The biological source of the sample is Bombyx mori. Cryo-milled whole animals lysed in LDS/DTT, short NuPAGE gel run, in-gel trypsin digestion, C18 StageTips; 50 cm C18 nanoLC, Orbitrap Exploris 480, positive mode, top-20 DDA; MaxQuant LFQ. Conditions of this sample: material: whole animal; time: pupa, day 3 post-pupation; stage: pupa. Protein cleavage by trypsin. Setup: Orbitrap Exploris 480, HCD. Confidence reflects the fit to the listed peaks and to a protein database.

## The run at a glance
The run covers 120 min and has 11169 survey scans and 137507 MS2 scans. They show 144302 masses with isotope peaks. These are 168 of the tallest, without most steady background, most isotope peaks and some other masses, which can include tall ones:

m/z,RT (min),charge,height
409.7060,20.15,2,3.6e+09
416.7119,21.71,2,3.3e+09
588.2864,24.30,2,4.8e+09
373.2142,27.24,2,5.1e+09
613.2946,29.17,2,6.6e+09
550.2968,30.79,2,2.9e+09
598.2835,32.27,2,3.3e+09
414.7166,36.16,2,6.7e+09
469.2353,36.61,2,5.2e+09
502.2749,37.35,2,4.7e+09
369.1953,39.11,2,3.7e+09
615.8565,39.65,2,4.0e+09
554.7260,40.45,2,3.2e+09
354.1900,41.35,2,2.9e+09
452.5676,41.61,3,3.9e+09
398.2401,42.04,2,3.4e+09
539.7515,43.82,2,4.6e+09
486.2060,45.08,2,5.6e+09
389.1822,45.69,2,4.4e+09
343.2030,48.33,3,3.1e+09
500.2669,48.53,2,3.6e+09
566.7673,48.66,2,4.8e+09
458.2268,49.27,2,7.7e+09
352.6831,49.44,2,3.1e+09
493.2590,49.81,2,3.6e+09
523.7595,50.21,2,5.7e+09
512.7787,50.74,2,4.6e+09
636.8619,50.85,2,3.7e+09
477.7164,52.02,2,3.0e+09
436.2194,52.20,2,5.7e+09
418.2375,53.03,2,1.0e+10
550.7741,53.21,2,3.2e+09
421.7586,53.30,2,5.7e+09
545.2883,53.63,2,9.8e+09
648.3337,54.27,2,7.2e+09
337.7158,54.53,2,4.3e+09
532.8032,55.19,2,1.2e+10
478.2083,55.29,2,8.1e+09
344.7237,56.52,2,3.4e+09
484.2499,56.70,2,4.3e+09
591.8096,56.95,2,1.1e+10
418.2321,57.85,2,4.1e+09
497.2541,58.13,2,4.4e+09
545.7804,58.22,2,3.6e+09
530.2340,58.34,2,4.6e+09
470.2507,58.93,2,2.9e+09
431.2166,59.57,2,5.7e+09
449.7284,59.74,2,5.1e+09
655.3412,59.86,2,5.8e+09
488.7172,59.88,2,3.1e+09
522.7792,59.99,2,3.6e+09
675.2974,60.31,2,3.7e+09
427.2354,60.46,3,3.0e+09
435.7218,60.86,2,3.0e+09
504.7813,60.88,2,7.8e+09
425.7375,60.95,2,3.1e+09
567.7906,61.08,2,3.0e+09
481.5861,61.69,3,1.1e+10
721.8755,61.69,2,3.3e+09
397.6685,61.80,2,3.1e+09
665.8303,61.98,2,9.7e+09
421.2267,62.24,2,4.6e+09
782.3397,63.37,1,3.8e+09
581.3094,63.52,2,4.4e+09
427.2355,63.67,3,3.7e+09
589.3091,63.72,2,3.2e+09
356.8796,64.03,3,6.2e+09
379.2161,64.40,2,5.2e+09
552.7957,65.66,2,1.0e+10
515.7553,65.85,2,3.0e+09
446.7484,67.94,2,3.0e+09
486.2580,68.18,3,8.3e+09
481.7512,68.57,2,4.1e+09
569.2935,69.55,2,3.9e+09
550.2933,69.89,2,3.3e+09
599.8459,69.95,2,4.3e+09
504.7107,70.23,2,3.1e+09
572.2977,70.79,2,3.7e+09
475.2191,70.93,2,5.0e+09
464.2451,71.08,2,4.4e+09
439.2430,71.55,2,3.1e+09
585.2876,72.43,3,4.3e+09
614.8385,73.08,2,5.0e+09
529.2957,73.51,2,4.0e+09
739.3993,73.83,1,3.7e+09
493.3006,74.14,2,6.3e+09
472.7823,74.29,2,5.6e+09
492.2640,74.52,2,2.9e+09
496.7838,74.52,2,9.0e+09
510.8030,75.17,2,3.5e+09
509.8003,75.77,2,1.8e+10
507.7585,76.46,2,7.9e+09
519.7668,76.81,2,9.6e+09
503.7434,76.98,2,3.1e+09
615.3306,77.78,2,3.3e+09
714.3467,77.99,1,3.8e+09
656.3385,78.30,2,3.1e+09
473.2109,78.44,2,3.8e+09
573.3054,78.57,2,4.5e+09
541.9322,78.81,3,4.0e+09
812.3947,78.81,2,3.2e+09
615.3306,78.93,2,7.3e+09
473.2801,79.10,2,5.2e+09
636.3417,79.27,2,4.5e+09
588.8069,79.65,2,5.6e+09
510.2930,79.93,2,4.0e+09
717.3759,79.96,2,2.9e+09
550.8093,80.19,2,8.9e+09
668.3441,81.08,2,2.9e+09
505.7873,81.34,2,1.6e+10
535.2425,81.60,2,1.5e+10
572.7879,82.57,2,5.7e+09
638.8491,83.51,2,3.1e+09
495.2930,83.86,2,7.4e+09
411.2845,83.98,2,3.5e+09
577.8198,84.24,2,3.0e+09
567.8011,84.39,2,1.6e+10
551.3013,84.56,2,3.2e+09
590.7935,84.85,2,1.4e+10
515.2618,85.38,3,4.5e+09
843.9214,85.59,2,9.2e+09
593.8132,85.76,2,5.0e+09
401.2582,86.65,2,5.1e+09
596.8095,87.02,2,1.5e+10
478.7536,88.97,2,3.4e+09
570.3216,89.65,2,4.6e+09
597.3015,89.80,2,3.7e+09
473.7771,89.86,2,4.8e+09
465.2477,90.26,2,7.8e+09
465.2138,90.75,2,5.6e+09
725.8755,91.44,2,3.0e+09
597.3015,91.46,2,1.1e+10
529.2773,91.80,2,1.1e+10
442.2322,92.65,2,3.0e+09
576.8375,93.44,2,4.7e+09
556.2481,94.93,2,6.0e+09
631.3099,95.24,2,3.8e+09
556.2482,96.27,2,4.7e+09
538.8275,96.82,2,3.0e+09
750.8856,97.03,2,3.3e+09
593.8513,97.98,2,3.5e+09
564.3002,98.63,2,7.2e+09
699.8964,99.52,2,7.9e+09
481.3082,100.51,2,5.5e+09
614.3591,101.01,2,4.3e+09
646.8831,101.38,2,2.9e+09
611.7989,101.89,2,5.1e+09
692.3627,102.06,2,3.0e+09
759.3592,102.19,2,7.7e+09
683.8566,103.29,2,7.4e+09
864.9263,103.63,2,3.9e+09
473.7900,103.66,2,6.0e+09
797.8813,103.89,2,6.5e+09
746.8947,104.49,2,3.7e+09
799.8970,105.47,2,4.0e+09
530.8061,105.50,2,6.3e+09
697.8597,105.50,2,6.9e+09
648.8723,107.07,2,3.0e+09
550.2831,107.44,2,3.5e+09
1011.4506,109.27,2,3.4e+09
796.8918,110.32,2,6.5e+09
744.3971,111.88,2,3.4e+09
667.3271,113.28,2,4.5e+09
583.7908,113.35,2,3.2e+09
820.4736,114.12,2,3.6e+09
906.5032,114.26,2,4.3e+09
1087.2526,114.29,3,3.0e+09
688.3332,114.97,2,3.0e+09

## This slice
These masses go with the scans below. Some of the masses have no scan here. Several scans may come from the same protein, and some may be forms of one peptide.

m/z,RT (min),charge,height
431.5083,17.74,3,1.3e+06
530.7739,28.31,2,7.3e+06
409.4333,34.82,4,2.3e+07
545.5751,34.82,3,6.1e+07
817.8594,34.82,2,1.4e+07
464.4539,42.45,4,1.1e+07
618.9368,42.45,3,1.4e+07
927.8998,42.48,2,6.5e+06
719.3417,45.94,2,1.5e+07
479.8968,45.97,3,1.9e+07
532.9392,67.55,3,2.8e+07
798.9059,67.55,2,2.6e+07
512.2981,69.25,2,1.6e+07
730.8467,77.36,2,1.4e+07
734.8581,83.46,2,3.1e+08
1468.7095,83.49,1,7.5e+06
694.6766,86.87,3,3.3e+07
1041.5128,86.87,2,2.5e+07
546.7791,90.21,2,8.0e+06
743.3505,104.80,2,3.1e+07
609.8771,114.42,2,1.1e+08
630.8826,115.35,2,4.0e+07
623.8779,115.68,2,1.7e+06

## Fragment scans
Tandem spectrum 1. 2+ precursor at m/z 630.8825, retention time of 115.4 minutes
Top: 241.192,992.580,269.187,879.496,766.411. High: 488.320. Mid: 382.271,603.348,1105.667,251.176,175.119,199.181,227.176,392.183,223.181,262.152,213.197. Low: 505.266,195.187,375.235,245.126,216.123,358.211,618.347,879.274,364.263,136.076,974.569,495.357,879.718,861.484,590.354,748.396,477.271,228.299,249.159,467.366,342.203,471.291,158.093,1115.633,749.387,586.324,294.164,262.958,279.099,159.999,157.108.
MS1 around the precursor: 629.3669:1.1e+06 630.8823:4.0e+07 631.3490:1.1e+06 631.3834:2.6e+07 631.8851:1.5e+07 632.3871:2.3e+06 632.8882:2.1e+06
Ranked matches:
1) [Acetyl]-LLLLYDLLSR - 80%
Source protein: Uncharacterized protein (100862793, A0A8R2C777), if the peptide is right
Peak labels:
| m/z | ion |
|---|---|
| 136.076 | imm(Y) |
| 157.108 | y1-H2O |
| 158.093 | y1-NH3 |
| 175.119 | y1 |
| 199.181 | internal LL-CO |
| 227.176 | internal LL |
| 241.192 | a2 |
| 245.126 | y2-NH3 |
| 251.176 | b2-H2O |
| 262.152 | y2 |
| 269.187 | b2 |
| 279.099 | internal YD |
| 342.203 | internal DLL |
| 358.211 | y3-NH3 |
| 364.263 | b3-H2O |
| 375.235 | y3 |
| 382.271 | b3 |
| 392.183 | internal LYD |
| 471.291 | y4-NH3 |
| 488.320 | y4 |
| 495.357 | b4 |
| 505.266 | internal LLYD |
| 586.324 | y5-NH3 |
| 603.348 | y5 |
| 748.396 | y6-H2O |
| 749.387 | y6-NH3 |
| 766.411 | y6 |
| 861.484 | y7-H2O |
| 879.496 | y7 |
| 974.569 | y8-H2O |
| 992.580 | y8 |
| 1105.667 | y9 |

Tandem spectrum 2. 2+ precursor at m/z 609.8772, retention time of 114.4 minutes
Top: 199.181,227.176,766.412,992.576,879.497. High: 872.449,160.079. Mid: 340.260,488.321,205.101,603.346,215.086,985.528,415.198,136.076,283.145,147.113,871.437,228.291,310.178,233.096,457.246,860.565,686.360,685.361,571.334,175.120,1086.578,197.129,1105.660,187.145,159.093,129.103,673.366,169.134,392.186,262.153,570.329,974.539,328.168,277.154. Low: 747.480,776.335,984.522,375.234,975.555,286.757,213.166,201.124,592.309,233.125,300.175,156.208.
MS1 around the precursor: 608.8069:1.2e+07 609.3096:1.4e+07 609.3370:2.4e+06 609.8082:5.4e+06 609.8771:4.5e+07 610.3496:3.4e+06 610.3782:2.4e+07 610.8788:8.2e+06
Ranked matches:
1) LLLLYDLLSR - 99%
Source protein: Uncharacterized protein (100862793, A0A8R2C777)
Peak labels:
| m/z | ion |
|---|---|
| 136.076 | imm(Y) |
| 175.120 | y1 |
| 199.181 | a2 |
| 201.124 | internal LS |
| 227.176 | b2 |
| 262.153 | y2 |
| 277.154 | internal LY |
| 340.260 | b3 |
| 375.234 | y3 |
| 392.186 | internal LYD |
| 488.321 | y4 |
| 603.346 | y5 |
| 766.412 | y6 |
| 879.497 | y7 |
| 975.555 | y8-NH3 |
| 992.576 | y8 |
| 1105.660 | y9 |
Probably mixed in: MAFWDLFYK, 2+, precursor 610.79. Ions: y1 147.113, y2 310.178, y3 457.246, y4 570.329, y5 685.361, y6 871.437

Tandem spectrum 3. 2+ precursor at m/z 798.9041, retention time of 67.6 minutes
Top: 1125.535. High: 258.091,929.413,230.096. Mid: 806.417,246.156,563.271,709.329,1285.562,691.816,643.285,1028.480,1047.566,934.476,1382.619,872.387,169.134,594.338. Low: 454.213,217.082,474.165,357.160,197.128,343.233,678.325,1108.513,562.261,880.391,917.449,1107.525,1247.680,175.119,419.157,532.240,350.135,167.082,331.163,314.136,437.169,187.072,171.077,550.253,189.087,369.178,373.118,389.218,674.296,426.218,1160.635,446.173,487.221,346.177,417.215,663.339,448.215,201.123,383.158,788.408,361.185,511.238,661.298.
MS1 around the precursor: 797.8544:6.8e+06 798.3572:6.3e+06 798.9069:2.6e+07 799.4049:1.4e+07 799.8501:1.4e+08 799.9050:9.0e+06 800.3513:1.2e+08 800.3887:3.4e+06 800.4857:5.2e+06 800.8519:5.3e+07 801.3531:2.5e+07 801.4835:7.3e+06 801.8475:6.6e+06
Ranked matches:
1) GEYSLLQPDGSFRK - 90%
Source protein: Cuticle protein (bmwcp4, Q9BPR5)
Peak labels:
| m/z | ion |
|---|---|
| 187.072 | b2 |
| 350.135 | b3 |
| 419.157 | b4-H2O |
| 437.169 | b4 |
| 532.240 | b5-H2O |
| 550.253 | b5 |
| 594.338 | y5 |
| 663.339 | b6 |
| 788.408 | y7-H2O |
| 806.417 | y7 |
| 917.449 | y8-NH3 |
| 934.476 | y8 |
| 1047.566 | y9 |
| 1160.635 | y10 |
| 1247.680 | y11 |
Probably mixed in: TDPC[Carbamidomethyl]PVGYFNSDAR, 2+, precursor 799.85. Ions: y1 175.119, b2 217.082, y2 246.156, b3 314.136, y3 361.185, y4 448.215, b4 474.165, y5 562.261, y6 709.329, y7 872.387, y8 929.413, y9 1028.480, y10 1125.535, y11 1285.562, y12 1382.619

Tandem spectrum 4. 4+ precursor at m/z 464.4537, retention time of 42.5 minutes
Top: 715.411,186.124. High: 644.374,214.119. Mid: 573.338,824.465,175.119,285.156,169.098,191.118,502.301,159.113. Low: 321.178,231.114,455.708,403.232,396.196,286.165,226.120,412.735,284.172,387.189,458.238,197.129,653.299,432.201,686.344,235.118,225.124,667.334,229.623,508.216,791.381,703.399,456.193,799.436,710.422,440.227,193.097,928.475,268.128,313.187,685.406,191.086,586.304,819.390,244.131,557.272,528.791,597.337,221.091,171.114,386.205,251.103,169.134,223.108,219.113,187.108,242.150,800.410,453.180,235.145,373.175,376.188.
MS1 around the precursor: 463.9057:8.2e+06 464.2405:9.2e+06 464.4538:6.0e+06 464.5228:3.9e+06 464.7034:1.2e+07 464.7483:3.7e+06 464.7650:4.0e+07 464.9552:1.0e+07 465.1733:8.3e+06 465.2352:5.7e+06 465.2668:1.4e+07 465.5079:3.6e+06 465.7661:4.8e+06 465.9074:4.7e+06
Ranked matches:
1) YGYSYSVEDPHTGDHK - 90%
Source protein: Cuticle protein (bmwcp4, Q9BPR5)
Peak labels:
| m/z | ion |
|---|---|
| 193.097 | a2 |
| 221.091 | b2 |
| 284.172 | y2 |
| 387.189 | y7-H2O^2+ |
| 396.196 | y7^2+ |
| 453.180 | b4-H2O |
| 557.272 | y5 |
| 791.381 | y7 |

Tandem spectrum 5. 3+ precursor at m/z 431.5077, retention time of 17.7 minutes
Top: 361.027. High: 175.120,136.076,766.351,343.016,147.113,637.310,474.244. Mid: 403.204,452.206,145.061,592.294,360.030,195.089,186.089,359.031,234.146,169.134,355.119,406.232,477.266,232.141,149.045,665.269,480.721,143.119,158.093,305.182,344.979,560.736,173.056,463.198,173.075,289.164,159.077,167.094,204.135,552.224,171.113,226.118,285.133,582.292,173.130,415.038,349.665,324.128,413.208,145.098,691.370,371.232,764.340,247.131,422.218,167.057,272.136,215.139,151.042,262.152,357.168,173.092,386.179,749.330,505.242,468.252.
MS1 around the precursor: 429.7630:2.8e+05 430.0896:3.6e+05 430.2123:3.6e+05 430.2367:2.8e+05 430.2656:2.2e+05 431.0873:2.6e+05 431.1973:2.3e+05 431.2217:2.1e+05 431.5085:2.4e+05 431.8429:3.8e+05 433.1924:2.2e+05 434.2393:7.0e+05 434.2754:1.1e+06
Ranked matches:
1) GDC[Carbamidomethyl]GHEYANNR - 99%
Source protein: Uncharacterized protein (100862793, A0A8R2C777)
Peak labels:
| m/z | ion |
|---|---|
| 136.076 | imm(Y) |
| 145.061 | a2 |
| 158.093 | y1-NH3 |
| 173.056 | b2 |
| 175.120 | y1 |
| 272.136 | y2-NH3 |
| 289.164 | y2 |
| 355.119 | internal C[Carbamidomethyl]GH |
| 386.179 | y3-NH3 |
| 403.204 | y3 |
| 452.206 | y7^2+ |
| 463.198 | internal YANN |
| 474.244 | y4 |
| 480.721 | y8^2+ |
| 552.224 | y9-NH3^2+ |
| 560.736 | y9^2+ |
| 637.310 | y5 |
| 749.330 | y6-NH3 |
| 766.351 | y6 |
Probably mixed in: KLENNTNATASK, 3+, precursor 430.89. Ions: y1 147.113, y2 234.146, y3 305.182, b3 371.232, y4 406.232, y5 477.266

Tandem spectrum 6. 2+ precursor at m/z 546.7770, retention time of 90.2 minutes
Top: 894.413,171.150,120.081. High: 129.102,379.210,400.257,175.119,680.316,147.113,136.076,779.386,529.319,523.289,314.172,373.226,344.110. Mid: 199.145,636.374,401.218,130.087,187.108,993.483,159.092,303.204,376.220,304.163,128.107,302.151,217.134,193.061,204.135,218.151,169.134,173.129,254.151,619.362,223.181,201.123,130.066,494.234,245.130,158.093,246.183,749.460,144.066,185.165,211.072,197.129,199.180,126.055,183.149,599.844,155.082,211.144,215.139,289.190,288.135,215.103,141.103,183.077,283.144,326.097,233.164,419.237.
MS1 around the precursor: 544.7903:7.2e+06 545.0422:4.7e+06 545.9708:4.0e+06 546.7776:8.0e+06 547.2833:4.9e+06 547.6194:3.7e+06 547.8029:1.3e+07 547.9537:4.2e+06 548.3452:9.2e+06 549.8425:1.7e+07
Ranked matches:
1) VVDVWDGFR - 99%
Source protein: Uncharacterized protein (100862793, A0A8R2C777)
Peak labels:
| m/z | ion |
|---|---|
| 120.081 | imm(F) |
| 158.093 | y1-NH3 |
| 159.092 | imm(W) |
| 171.150 | a2 |
| 175.119 | y1 |
| 187.108 | internal VD-CO |
| 199.145 | b2 |
| 215.103 | internal VD |
| 314.172 | b3 |
| 379.210 | y3 |
| 494.234 | y4 |
| 680.316 | y5 |
| 779.386 | y6 |
| 894.413 | y7 |
| 993.483 | y8 |

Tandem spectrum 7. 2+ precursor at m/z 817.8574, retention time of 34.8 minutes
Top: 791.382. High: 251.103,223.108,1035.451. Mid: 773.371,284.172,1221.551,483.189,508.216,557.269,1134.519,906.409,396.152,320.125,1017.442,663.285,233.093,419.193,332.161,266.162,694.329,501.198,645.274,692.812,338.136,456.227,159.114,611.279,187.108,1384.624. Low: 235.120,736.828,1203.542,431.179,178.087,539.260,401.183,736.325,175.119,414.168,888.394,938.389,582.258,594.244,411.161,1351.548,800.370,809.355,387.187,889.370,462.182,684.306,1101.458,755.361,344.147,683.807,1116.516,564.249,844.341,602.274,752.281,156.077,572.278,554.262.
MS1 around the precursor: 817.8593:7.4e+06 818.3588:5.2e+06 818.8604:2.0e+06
Against scan 4, this peptide measures about 220.09 Da lighter. Recurring here: scan 4's y2, y5 and y7.
Ranked matches:
1) YSYSVEDPHTGDHK - 99%
Source protein: Cuticle protein (bmwcp4, Q9BPR5)
Peak labels:
| m/z | ion |
|---|---|
| 159.114 | internal SV-CO |
| 187.108 | internal SV |
| 223.108 | a2 |
| 233.093 | b2-H2O |
| 235.120 | internal PH |
| 251.103 | b2 |
| 266.162 | y2-H2O |
| 284.172 | y2 |
| 320.125 | internal SYS-H2O |
| 338.136 | internal SYS |
| 344.147 | internal VED |
| 387.187 | y7-H2O^2+ |
| 396.152 | b3-H2O |
| 411.161 | internal HTGD |
| 414.168 | b3 |
| 431.179 | internal SVED |
| 483.189 | b4-H2O |
| 501.198 | b4 |
| 508.216 | internal PHTGD |
| 539.260 | y5-H2O |
| 557.269 | y5 |
| 582.258 | b5-H2O |
| 602.274 | y11-H2O^2+ |
| 611.279 | y11^2+ |
| 645.274 | internal PHTGDH |
| 683.807 | y12-H2O^2+ |
| 684.306 | y12-H2O^2+ M+1 |
| 692.812 | y12^2+ |
| 694.329 | y6 |
| 736.325 | y13^2+ |
| 736.828 | y13^2+ M+1 |
| 773.371 | y7-H2O |
| 791.382 | y7 |
| 844.341 | b7 |
| 888.394 | y8-H2O |
| 906.409 | y8 |
| 1017.442 | y9-H2O |
| 1035.451 | y9 |
| 1116.516 | y10-H2O |
| 1134.519 | y10 |
| 1203.542 | y11-H2O |
| 1221.551 | y11 |
| 1351.548 | b12 |
| 1384.624 | y12 |

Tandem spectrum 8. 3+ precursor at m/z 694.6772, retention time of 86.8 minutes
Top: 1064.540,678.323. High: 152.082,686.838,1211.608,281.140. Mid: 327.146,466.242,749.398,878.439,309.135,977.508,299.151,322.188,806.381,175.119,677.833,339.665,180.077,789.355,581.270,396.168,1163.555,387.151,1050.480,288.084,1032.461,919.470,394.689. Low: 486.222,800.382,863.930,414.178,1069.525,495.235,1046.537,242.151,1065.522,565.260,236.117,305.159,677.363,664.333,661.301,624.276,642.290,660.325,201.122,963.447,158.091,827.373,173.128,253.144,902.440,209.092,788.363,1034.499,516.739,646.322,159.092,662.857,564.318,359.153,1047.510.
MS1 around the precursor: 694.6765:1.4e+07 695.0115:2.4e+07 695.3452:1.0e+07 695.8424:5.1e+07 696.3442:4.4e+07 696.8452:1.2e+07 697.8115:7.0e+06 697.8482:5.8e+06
Ranked matches:
1) DGDVVKGEYSLLQPDGSFR - 99%
Source protein: Cuticle protein (bmwcp4, Q9BPR5)
Peak labels:
| m/z | ion |
|---|---|
| 158.091 | y1-NH3 |
| 175.119 | y1 |
| 288.084 | b3 |
| 299.151 | b6-NH3^2+ |
| 305.159 | y2-NH3 |
| 322.188 | y2 |
| 339.665 | y6^2+ |
| 387.151 | b4 |
| 394.689 | y7-H2O^2+ |
| 466.242 | y4 |
| 486.222 | b5 |
| 516.739 | b10-H2O^2+ |
| 581.270 | y5 |
| 661.301 | y6-NH3 |
| 678.323 | y6 |
| 789.355 | y7-NH3 |
| 800.382 | b8 |
| 806.381 | y7 |
| 902.440 | y8-NH3 |
| 919.470 | y8 |
| 963.447 | b9 |
| 1032.461 | b10-H2O |
| 1050.480 | b10 |
| 1163.555 | b11 |

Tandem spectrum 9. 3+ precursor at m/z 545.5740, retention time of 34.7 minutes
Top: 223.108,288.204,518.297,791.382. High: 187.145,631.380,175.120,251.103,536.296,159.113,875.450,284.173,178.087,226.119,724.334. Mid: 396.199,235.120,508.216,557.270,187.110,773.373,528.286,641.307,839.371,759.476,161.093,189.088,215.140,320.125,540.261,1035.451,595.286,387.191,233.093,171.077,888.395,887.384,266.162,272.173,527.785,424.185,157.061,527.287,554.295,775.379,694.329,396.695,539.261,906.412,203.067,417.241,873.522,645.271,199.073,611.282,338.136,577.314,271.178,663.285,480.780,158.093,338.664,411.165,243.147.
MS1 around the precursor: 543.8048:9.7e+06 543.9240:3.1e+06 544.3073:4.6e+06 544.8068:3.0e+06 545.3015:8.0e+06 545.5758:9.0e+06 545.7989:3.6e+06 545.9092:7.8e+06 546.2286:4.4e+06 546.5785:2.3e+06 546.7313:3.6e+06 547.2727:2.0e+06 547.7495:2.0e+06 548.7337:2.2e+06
The same neutral mass as scan 7, at another charge and at about the same time. Shared peaks include that scan's b2, y2, y5, y6, y7, y8, y9 and y11^2+.
Ranked matches:
1) YSYSVEDPHTGDHK - 99%
Source protein: Cuticle protein (bmwcp4, Q9BPR5)
Peak labels:
| m/z | ion |
|---|---|
| 223.108 | a2 |
| 233.093 | b2-H2O |
| 251.103 | b2 |
| 266.162 | y2-H2O |
| 284.173 | y2 |
| 320.125 | internal SYS-H2O |
| 338.136 | internal SYS |
| 338.664 | y6-H2O^2+ |
| 387.191 | y7-H2O^2+ |
| 396.199 | y7^2+ |
| 411.165 | internal HTGD |
| 508.216 | internal PHTGD |
| 539.261 | y5-H2O |
| 557.270 | y5 |
| 611.282 | y11^2+ |
| 645.271 | internal PHTGDH |
| 694.329 | y6 |
| 773.373 | y7-H2O |
| 791.382 | y7 |
| 888.395 | y8-H2O |
| 906.412 | y8 |
| 1035.451 | y9 |
Probably mixed in: ESNKITELR, 2+, precursor 545.30. Ions: y1 175.120, y2 288.204, y4 518.297, y5 631.380, y6 759.476, y7 873.522

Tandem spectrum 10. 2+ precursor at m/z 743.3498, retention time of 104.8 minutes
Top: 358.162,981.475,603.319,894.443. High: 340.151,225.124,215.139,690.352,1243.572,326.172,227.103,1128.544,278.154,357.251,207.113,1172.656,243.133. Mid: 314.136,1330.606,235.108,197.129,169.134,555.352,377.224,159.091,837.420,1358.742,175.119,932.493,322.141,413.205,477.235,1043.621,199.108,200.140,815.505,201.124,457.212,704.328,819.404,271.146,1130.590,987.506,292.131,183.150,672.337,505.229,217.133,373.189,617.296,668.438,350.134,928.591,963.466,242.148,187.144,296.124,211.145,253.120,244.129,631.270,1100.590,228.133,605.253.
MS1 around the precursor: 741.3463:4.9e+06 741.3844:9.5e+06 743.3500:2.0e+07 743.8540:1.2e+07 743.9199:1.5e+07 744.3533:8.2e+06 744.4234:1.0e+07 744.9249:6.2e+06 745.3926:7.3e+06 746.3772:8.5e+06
Ranked matches:
1) [Acetyl]-LSDFSGFSPEVMK - 90%
Source protein: Uncharacterized protein (100862793, A0A8R2C777)
Peak labels:
| m/z | ion |
|---|---|
| 199.108 | internal PE-CO |
| 207.113 | internal FS-CO |
| 215.139 | a2 |
| 225.124 | b2-H2O |
| 227.103 | internal PE |
| 235.108 | internal FS |
| 243.133 | b2 |
| 278.154 | y2 |
| 292.131 | internal FSG |
| 296.124 | internal SPE-H2O |
| 314.136 | internal SPE |
| 326.172 | internal PEV |
| 340.151 | b3-H2O |
| 350.134 | internal SDF |
| 358.162 | b3 |
| 377.224 | y3 |
| 413.205 | internal SPEV |
| 457.212 | internal PEVM |
| 477.235 | a4 |
| 505.229 | b4 |
| 603.319 | y5 |
| 631.270 | b6-H2O |
| 672.337 | y6-H2O |
| 690.352 | y6 |
| 819.404 | y7-H2O |
| 837.420 | y7 |
| 894.443 | y8 |
| 963.466 | y9-H2O |
| 981.475 | y9 |
| 1128.544 | y10 |
| 1243.572 | y11 |
| 1330.606 | y12 |

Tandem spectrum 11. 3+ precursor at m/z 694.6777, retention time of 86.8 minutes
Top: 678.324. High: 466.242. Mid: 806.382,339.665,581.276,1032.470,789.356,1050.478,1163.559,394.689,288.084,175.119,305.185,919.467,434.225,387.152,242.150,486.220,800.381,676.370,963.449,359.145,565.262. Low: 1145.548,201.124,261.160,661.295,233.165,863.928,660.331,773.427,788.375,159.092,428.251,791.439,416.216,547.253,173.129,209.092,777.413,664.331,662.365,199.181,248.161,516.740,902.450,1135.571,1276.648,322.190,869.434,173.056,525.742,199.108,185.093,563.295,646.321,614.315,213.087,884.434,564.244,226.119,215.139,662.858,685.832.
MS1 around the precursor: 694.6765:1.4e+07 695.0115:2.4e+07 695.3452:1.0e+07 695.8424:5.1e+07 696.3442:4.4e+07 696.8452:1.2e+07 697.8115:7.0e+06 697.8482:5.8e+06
The same precursor as scan 8 and at about the same time. Recurring here: that scan's b11, y1, y2, y4, y6, y6^2+, y7 and y8.
Ranked matches:
1) DGDVVKGEYSLLQPDGSFR - 99%
Source protein: Cuticle protein (bmwcp4, Q9BPR5)
Peak labels:
| m/z | ion |
|---|---|
| 173.056 | b2 |
| 173.129 | internal SL-CO |
| 175.119 | y1 |
| 185.093 | internal PD-CO |
| 201.124 | internal SL |
| 213.087 | internal PD |
| 226.119 | internal QP |
| 242.150 | internal LQ |
| 288.084 | b3 |
| 322.190 | y2 |
| 339.665 | y6^2+ |
| 387.152 | b4 |
| 394.689 | y7-H2O^2+ |
| 466.242 | y4 |
| 486.220 | b5 |
| 516.740 | b10-H2O^2+ |
| 525.742 | b10^2+ |
| 564.244 | y5-NH3 |
| 614.315 | b6 |
| 661.295 | y6-NH3 |
| 678.324 | y6 |
| 788.375 | y7-H2O |
| 789.356 | y7-NH3 |
| 800.381 | b8 |
| 806.382 | y7 |
| 919.467 | y8 |
| 963.449 | b9 |
| 1032.470 | b10-H2O |
| 1050.478 | b10 |
| 1135.571 | a11 |
| 1145.548 | b11-H2O |
| 1163.559 | b11 |
| 1276.648 | b12 |

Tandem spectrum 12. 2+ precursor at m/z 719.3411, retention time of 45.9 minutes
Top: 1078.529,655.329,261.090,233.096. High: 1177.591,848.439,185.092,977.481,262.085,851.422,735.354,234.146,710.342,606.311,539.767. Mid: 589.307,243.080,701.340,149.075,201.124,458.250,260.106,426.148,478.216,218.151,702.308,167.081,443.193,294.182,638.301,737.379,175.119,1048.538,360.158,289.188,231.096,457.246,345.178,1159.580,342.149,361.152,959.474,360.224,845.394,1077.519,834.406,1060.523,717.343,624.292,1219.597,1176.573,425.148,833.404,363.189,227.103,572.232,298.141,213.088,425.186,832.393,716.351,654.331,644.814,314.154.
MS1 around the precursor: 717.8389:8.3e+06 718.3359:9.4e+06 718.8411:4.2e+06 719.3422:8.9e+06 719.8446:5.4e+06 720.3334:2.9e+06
Ranked matches:
1) EMVTELEKDESK - 99%
Source protein: Uncharacterized protein (100862793, A0A8R2C777)
Peak labels:
| m/z | ion |
|---|---|
| 201.124 | internal VT |
| 233.096 | a2 |
| 234.146 | y2 |
| 243.080 | b2-H2O |
| 261.090 | b2 |
| 342.149 | b3-H2O |
| 345.178 | y3-H2O |
| 360.158 | b3 |
| 363.189 | y3 |
| 443.193 | b4-H2O |
| 478.216 | y4 |
| 539.767 | y9^2+ |
| 589.307 | y10^2+ |
| 606.311 | y5 |
| 710.342 | p-H2O^2+ |
| 717.343 | y6-H2O |
| 735.354 | y6 |
| 848.439 | y7 |
| 959.474 | y8-H2O |
| 977.481 | y8 |
| 1060.523 | y9-H2O |
| 1078.529 | y9 |
| 1159.580 | y10-H2O |
| 1177.591 | y10 |

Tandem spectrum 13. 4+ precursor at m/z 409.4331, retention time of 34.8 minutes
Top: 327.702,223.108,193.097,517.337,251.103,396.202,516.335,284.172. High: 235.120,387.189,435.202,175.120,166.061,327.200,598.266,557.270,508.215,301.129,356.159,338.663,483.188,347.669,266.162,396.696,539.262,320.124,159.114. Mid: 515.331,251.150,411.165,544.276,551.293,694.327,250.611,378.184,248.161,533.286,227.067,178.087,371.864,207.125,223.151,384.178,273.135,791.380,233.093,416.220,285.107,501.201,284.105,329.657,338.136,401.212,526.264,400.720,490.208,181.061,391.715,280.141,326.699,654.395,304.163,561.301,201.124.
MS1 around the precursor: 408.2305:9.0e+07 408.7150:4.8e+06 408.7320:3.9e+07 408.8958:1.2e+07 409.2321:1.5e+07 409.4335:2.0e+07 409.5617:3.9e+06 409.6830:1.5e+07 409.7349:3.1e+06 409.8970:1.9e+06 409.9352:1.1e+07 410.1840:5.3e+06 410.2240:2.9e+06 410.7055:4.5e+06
The same neutral mass as scan 7, at another charge and at about the same time. Recurring here: that scan's b2, b4, y2, y5, y6 and y7.
Ranked matches:
1) YSYSVEDPHTGDHK - 90%
Source protein: Cuticle protein (bmwcp4, Q9BPR5)
Peak labels:
| m/z | ion |
|---|---|
| 223.108 | a2 |
| 233.093 | b2-H2O |
| 251.103 | b2 |
| 266.162 | y2-H2O |
| 284.172 | y2 |
| 320.124 | internal SYS-H2O |
| 338.136 | internal SYS |
| 338.663 | y6-H2O^2+ |
| 347.669 | y6^2+ |
| 387.189 | y7-H2O^2+ |
| 411.165 | internal HTGD |
| 483.188 | b4-H2O |
| 501.201 | b4 |
| 508.215 | internal PHTGD |
| 539.262 | y5-H2O |
| 557.270 | y5 |
| 694.327 | y6 |
| 791.380 | y7 |

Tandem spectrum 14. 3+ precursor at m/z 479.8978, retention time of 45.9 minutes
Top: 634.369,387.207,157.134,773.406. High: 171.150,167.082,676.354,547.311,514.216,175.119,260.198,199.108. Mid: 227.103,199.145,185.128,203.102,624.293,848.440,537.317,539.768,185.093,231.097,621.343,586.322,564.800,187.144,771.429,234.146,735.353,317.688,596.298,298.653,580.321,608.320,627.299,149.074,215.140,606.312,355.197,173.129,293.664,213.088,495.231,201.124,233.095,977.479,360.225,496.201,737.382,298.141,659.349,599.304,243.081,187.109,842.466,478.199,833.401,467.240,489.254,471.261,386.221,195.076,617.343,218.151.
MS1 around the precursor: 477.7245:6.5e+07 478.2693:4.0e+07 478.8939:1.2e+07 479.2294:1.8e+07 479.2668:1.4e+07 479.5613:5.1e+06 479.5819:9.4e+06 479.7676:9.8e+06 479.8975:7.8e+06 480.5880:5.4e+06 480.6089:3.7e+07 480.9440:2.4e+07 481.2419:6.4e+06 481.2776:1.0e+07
Same neutral mass as scan 12, at another charge and at about the same time. Shared peaks include that scan's y2, y5, y6, y7, y8 and y9^2+.
Ranked matches:
1) EMVTELEKDESK - 90%
Source protein: Uncharacterized protein (100862793, A0A8R2C777)
Peak labels:
| m/z | ion |
|---|---|
| 231.097 | y4-NH3^2+ |
| 233.095 | a2 |
| 234.146 | y2 |
| 243.081 | b2-H2O |
| 539.768 | y9^2+ |
| 606.312 | y5 |
| 735.353 | y6 |
| 848.440 | y7 |
| 977.479 | y8 |
Probably mixed in: VVLGSAAAHPPPPAR, 3+, precursor 480.61. Ions: y1 175.119, b2 199.145, y5 537.317, y6 634.369, y7 771.429, y8 842.466

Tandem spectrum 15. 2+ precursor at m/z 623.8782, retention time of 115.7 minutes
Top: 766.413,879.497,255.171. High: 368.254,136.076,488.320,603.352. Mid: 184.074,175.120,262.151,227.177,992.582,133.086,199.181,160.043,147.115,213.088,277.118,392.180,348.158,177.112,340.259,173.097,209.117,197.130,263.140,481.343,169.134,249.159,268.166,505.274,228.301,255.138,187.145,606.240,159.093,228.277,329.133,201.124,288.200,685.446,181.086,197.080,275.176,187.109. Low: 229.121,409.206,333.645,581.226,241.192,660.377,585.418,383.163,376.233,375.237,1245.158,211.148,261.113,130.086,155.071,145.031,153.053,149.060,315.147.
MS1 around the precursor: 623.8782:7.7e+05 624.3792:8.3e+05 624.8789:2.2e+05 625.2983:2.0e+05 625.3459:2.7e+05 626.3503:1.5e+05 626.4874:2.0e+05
Compared with scan 2, this peptide measures about 28.00 Da heavier. Recurring here: scan 2's y1, y2, y3, y4, y5, y6, y7 and y8. Shifted by that mass: that scan's b2 to 255.171, b3 to 368.254.
Ranked matches:
1) [Formyl]-LLLLYDLLSR - 85%
Source protein: Uncharacterized protein (100862793, A0A8R2C777)
Peak labels:
| m/z | ion |
|---|---|
| 136.076 | imm(Y) |
| 175.120 | y1 |
| 201.124 | internal LS |
| 227.177 | a2 |
| 229.121 | internal DL |
| 255.171 | b2 |
| 262.151 | y2 |
| 340.259 | a3 |
| 368.254 | b3 |
| 375.237 | y3 |
| 392.180 | internal LYD |
| 481.343 | b4 |
| 488.320 | y4 |
| 603.352 | y5 |
| 766.413 | y6 |
| 879.497 | y7 |
| 992.582 | y8 |

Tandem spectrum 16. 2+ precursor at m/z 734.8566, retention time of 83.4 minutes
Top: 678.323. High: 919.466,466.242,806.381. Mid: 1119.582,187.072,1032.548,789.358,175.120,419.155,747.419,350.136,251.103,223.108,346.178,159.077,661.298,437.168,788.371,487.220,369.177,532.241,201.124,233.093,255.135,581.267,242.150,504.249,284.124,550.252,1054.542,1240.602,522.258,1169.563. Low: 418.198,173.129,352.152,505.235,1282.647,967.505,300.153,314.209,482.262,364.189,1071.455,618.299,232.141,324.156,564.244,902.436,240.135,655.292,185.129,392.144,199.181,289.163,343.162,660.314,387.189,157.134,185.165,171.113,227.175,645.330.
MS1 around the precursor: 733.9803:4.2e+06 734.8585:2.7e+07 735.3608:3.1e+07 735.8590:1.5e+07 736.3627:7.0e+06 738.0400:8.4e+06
Against scan 3, the neutral mass is about 128.10 Da lighter. The peaks in common include that scan's b2, b3, b4 and b5. Shifted by that mass: that scan's y5 to 466.242 (y4 here), y7 to 678.323 (y6 here), y8 to 806.381 (y7 here), y9 to 919.466 (y8 here), y10 to 1032.548 (y9 here).
Ranked matches:
1) GEYSLLQPDGSFR - 99%
Source protein: Cuticle protein (bmwcp4, Q9BPR5)
Peak labels:
| m/z | ion |
|---|---|
| 159.077 | a2 |
| 173.129 | internal SL-CO |
| 175.120 | y1 |
| 187.072 | b2 |
| 199.181 | internal LL-CO |
| 201.124 | internal SL |
| 223.108 | internal YS-CO |
| 227.175 | internal LL |
| 233.093 | internal YS-H2O |
| 242.150 | internal LQ |
| 251.103 | internal YS |
| 314.209 | internal SLL |
| 346.178 | internal YSL-H2O |
| 350.136 | b3 |
| 364.189 | internal YSL |
| 419.155 | b4-H2O |
| 437.168 | b4 |
| 466.242 | y4 |
| 522.258 | a5 |
| 532.241 | b5-H2O |
| 550.252 | b5 |
| 564.244 | y5-NH3 |
| 581.267 | y5 |
| 645.330 | b6-H2O |
| 660.314 | y6-H2O |
| 661.298 | y6-NH3 |
| 678.323 | y6 |
| 788.371 | y7-H2O |
| 789.358 | y7-NH3 |
| 806.381 | y7 |
| 902.436 | y8-NH3 |
| 919.466 | y8 |
| 1032.548 | y9 |
| 1119.582 | y10 |
| 1282.647 | y11 |

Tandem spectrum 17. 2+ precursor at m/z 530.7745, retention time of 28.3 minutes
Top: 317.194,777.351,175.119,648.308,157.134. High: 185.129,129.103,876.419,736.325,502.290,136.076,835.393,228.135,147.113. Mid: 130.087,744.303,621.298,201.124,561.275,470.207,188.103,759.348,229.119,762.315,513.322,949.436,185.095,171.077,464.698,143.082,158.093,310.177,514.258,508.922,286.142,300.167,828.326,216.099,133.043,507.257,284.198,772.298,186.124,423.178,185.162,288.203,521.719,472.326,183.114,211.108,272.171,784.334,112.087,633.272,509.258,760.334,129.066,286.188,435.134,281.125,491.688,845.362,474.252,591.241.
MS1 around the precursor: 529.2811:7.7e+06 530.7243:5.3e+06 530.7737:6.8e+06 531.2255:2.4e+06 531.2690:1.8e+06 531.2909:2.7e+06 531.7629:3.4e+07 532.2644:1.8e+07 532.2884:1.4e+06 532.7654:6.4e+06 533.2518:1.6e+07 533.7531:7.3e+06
Ranked matches:
1) ALVESSNGGAR - 99%
Source protein: Uncharacterized protein (100862793, A0A8R2C777)
Peak labels:
| m/z | ion |
|---|---|
| 112.087 | imm(R-NH3) |
| 157.134 | a2 |
| 158.093 | y1-NH3 |
| 175.119 | y1 |
| 185.129 | b2 |
| 284.198 | b3 |
| 561.275 | y6 |
| 648.308 | y7 |
| 759.348 | y8-H2O |
| 777.351 | y8 |
| 876.419 | y9 |

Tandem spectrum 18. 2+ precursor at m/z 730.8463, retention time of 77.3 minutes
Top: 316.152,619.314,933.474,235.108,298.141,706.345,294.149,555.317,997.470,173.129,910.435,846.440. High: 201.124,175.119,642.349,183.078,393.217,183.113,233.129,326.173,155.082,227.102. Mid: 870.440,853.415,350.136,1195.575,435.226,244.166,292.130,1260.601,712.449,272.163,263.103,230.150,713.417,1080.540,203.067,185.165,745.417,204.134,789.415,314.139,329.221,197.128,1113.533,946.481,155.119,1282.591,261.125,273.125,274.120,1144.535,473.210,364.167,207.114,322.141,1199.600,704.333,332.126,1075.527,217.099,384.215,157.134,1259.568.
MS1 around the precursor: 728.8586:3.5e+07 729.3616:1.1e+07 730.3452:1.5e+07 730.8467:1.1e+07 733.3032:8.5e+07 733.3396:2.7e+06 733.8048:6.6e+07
Ranked matches:
1) LSDFSGFSPEVM[Oxidation]K selected as M+1 - 99%
Source protein: Uncharacterized protein (100862793, A0A8R2C777)
Peak labels:
| m/z | ion |
|---|---|
| 173.129 | a2 |
| 183.113 | b2-H2O |
| 201.124 | b2 |
| 203.067 | internal SD |
| 207.114 | internal FS-CO |
| 217.099 | internal FS-H2O |
| 227.102 | internal PE |
| 230.150 | y2-CH4SO |
| 235.108 | internal FS |
| 263.103 | internal DF |
| 274.120 | internal FSG-H2O |
| 292.130 | internal FSG |
| 294.149 | y2 |
| 298.141 | b3-H2O |
| 316.152 | b3 |
| 326.173 | internal PEV |
| 329.221 | y3-CH4SO |
| 332.126 | internal SDF-H2O |
| 350.136 | internal SDF |
| 393.217 | y3 |
| 473.210 | internal PEVM[Oxidation] |
| 555.317 | y5-CH4SO |
| 619.314 | y5 |
| 642.349 | y6-CH4SO |
| 706.345 | y6 |
| 789.415 | y7-CH4SO |
| 846.440 | y8-CH4SO |
| 853.415 | y7 |
| 910.435 | y8 |
| 933.474 | y9-CH4SO |
| 997.470 | y9 |
| 1080.540 | y10-CH4SO |
| 1144.535 | y10 |
| 1259.568 | y11 |
| 1282.591 | y12-CH4SO |

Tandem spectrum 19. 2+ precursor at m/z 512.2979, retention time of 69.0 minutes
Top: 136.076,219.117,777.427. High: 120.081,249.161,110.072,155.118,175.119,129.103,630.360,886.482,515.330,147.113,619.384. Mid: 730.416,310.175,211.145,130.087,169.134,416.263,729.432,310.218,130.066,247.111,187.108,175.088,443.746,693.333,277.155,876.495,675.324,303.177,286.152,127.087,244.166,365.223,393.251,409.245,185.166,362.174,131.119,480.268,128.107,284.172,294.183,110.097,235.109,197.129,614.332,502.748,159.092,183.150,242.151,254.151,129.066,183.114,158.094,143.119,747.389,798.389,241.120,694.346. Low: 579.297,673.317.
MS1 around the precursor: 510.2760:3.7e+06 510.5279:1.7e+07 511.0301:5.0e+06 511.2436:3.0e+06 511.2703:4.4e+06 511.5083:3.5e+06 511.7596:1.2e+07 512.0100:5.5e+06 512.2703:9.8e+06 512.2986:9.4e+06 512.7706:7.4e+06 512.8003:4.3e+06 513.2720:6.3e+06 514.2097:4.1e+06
Ranked matches:
1) YLQPLVYK - 85%
Source protein: Uncharacterized protein (100862793, A0A8R2C777)
Peak labels:
| m/z | ion |
|---|---|
| 129.103 | y1-H2O |
| 130.087 | y1-NH3 |
| 136.076 | imm(Y) |
| 147.113 | y1 |
| 249.161 | a2 |
| 277.155 | b2 |
| 310.175 | y2 |
| 409.245 | y3 |
| 619.384 | y5 |
| 730.416 | y6-NH3 |

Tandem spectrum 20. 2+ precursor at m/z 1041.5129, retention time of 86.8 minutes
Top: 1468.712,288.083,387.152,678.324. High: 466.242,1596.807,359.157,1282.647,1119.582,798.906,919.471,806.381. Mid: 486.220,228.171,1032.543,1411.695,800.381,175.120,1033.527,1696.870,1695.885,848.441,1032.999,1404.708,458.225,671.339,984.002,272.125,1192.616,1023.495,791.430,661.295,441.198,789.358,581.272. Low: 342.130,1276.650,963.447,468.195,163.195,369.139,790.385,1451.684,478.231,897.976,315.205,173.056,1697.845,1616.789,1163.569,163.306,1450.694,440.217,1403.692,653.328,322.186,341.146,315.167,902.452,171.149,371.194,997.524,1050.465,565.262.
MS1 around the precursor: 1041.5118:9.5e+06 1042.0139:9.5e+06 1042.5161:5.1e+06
The same neutral mass as scan 11, at another charge and at about the same time. The peaks in common include that scan's b11, b12, y1, y2, y4, y6, y7 and y8.
Ranked matches:
1) DGDVVKGEYSLLQPDGSFR - 99%
Source protein: Cuticle protein (bmwcp4, Q9BPR5)
Peak labels:
| m/z | ion |
|---|---|
| 173.056 | b2 |
| 175.120 | y1 |
| 228.171 | internal VK |
| 272.125 | internal GDV |
| 288.083 | b3 |
| 315.167 | internal KGE |
| 322.186 | y2 |
| 341.146 | internal QPD |
| 359.157 | a4 |
| 369.139 | b4-H2O |
| 371.194 | internal GDVV |
| 387.152 | b4 |
| 458.225 | a5 |
| 466.242 | y4 |
| 478.231 | internal KGEY |
| 486.220 | b5 |
| 581.272 | y5 |
| 653.328 | b7-H2O |
| 661.295 | y6-NH3 |
| 671.339 | b7 |
| 678.324 | y6 |
| 789.358 | y7-NH3 |
| 798.906 | y14^2+ |
| 800.381 | b8 |
| 806.381 | y7 |
| 848.441 | y15^2+ |
| 897.976 | y16^2+ |
| 919.471 | y8 |
| 963.447 | b9 |
| 984.002 | y18^2+ |
| 1032.543 | y9 |
| 1032.999 | p-NH3^2+ |
| 1119.582 | y10 |
| 1163.569 | b11 |
| 1276.650 | b12 |
| 1282.647 | y11 |
| 1404.708 | b13 |
| 1411.695 | y12 |
| 1450.694 | y13-H2O |
| 1451.684 | y13-NH3 |
| 1468.712 | y13 |
| 1596.807 | y14 |
| 1616.789 | b15 |
| 1695.885 | y15 |

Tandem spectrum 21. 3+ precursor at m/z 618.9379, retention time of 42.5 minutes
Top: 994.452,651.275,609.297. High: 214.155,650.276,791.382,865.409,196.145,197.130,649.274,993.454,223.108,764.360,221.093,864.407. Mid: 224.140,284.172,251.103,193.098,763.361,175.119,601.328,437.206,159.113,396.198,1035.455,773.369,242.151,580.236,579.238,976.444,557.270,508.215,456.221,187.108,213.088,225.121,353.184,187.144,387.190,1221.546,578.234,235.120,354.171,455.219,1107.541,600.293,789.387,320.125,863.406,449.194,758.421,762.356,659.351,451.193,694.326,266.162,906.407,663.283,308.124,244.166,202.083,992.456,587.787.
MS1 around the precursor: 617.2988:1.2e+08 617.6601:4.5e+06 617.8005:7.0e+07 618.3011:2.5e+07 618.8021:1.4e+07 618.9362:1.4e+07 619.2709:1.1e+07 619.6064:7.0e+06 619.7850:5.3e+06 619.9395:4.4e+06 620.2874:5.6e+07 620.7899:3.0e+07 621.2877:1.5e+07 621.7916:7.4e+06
Same neutral mass as scan 4, in a different charge state and at about the same time. Shared peaks include scan 4's b2, y2, y5, y7 and y7^2+.
Ranked matches:
1) YGYSYSVEDPHTGDHK - 99%
Source protein: Cuticle protein (bmwcp4, Q9BPR5)
Peak labels:
| m/z | ion |
|---|---|
| 193.098 | a2 |
| 221.093 | b2 |
| 266.162 | y2-H2O |
| 284.172 | y2 |
| 387.190 | y7-H2O^2+ |
| 396.198 | y7^2+ |
| 456.221 | y4 |
| 557.270 | y5 |
| 694.326 | y6 |
| 773.369 | y7-H2O |
| 791.382 | y7 |
| 906.407 | y8 |
| 1035.455 | y9 |
| 1221.546 | y11 |

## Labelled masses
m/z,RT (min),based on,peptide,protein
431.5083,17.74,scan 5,GDC[Carbamidomethyl]GHEYANNR,Uncharacterized protein (A0A8R2C777)
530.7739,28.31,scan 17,ALVESSNGGAR,Uncharacterized protein (A0A8R2C777)
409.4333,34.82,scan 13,YSYSVEDPHTGDHK,bmwcp4
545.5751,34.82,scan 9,YSYSVEDPHTGDHK,bmwcp4
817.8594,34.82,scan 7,YSYSVEDPHTGDHK,bmwcp4
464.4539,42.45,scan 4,YGYSYSVEDPHTGDHK,bmwcp4
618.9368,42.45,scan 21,YGYSYSVEDPHTGDHK,bmwcp4
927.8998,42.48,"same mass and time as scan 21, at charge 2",YGYSYSVEDPHTGDHK,bmwcp4
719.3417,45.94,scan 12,EMVTELEKDESK,Uncharacterized protein (A0A8R2C777)
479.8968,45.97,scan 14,EMVTELEKDESK,Uncharacterized protein (A0A8R2C777)
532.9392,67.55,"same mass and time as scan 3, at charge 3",GEYSLLQPDGSFRK,bmwcp4
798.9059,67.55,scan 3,GEYSLLQPDGSFRK,bmwcp4
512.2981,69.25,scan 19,YLQPLVYK,Uncharacterized protein (A0A8R2C777)
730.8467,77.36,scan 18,LSDFSGFSPEVM[Oxidation]K selected as M+1,Uncharacterized protein (A0A8R2C777)
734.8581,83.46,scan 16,GEYSLLQPDGSFR,bmwcp4
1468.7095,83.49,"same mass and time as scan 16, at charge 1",GEYSLLQPDGSFR,bmwcp4
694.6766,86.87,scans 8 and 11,DGDVVKGEYSLLQPDGSFR,bmwcp4
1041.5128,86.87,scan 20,DGDVVKGEYSLLQPDGSFR,bmwcp4
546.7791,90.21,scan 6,VVDVWDGFR,Uncharacterized protein (A0A8R2C777)
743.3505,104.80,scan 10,[Acetyl]-LSDFSGFSPEVMK,Uncharacterized protein (A0A8R2C777)
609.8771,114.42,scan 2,LLLLYDLLSR,Uncharacterized protein (A0A8R2C777)
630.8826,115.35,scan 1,[Acetyl]-LLLLYDLLSR (uncertain),"Uncharacterized protein (A0A8R2C777), if the peptide is right"
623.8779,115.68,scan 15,[Formyl]-LLLLYDLLSR,Uncharacterized protein (A0A8R2C777)

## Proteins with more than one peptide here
- Scans 2, 5, 6, 10, 12, 14, 15, 17, 18 and 19: 7 peptides of Uncharacterized protein (100862793, A0A8R2C777). These scans cover residues 224-232, 251-260, 267-290, 304-314, 317-328 and 335-342 of its 343 residues. Scan 1 may belong here too.
- Scans 3, 4, 7, 8, 9, 11, 13, 16, 20 and 21: 5 peptides of Cuticle protein (bmwcp4, Q9BPR5). These scans cover residues 177-192 and 199-218 of its 243 residues.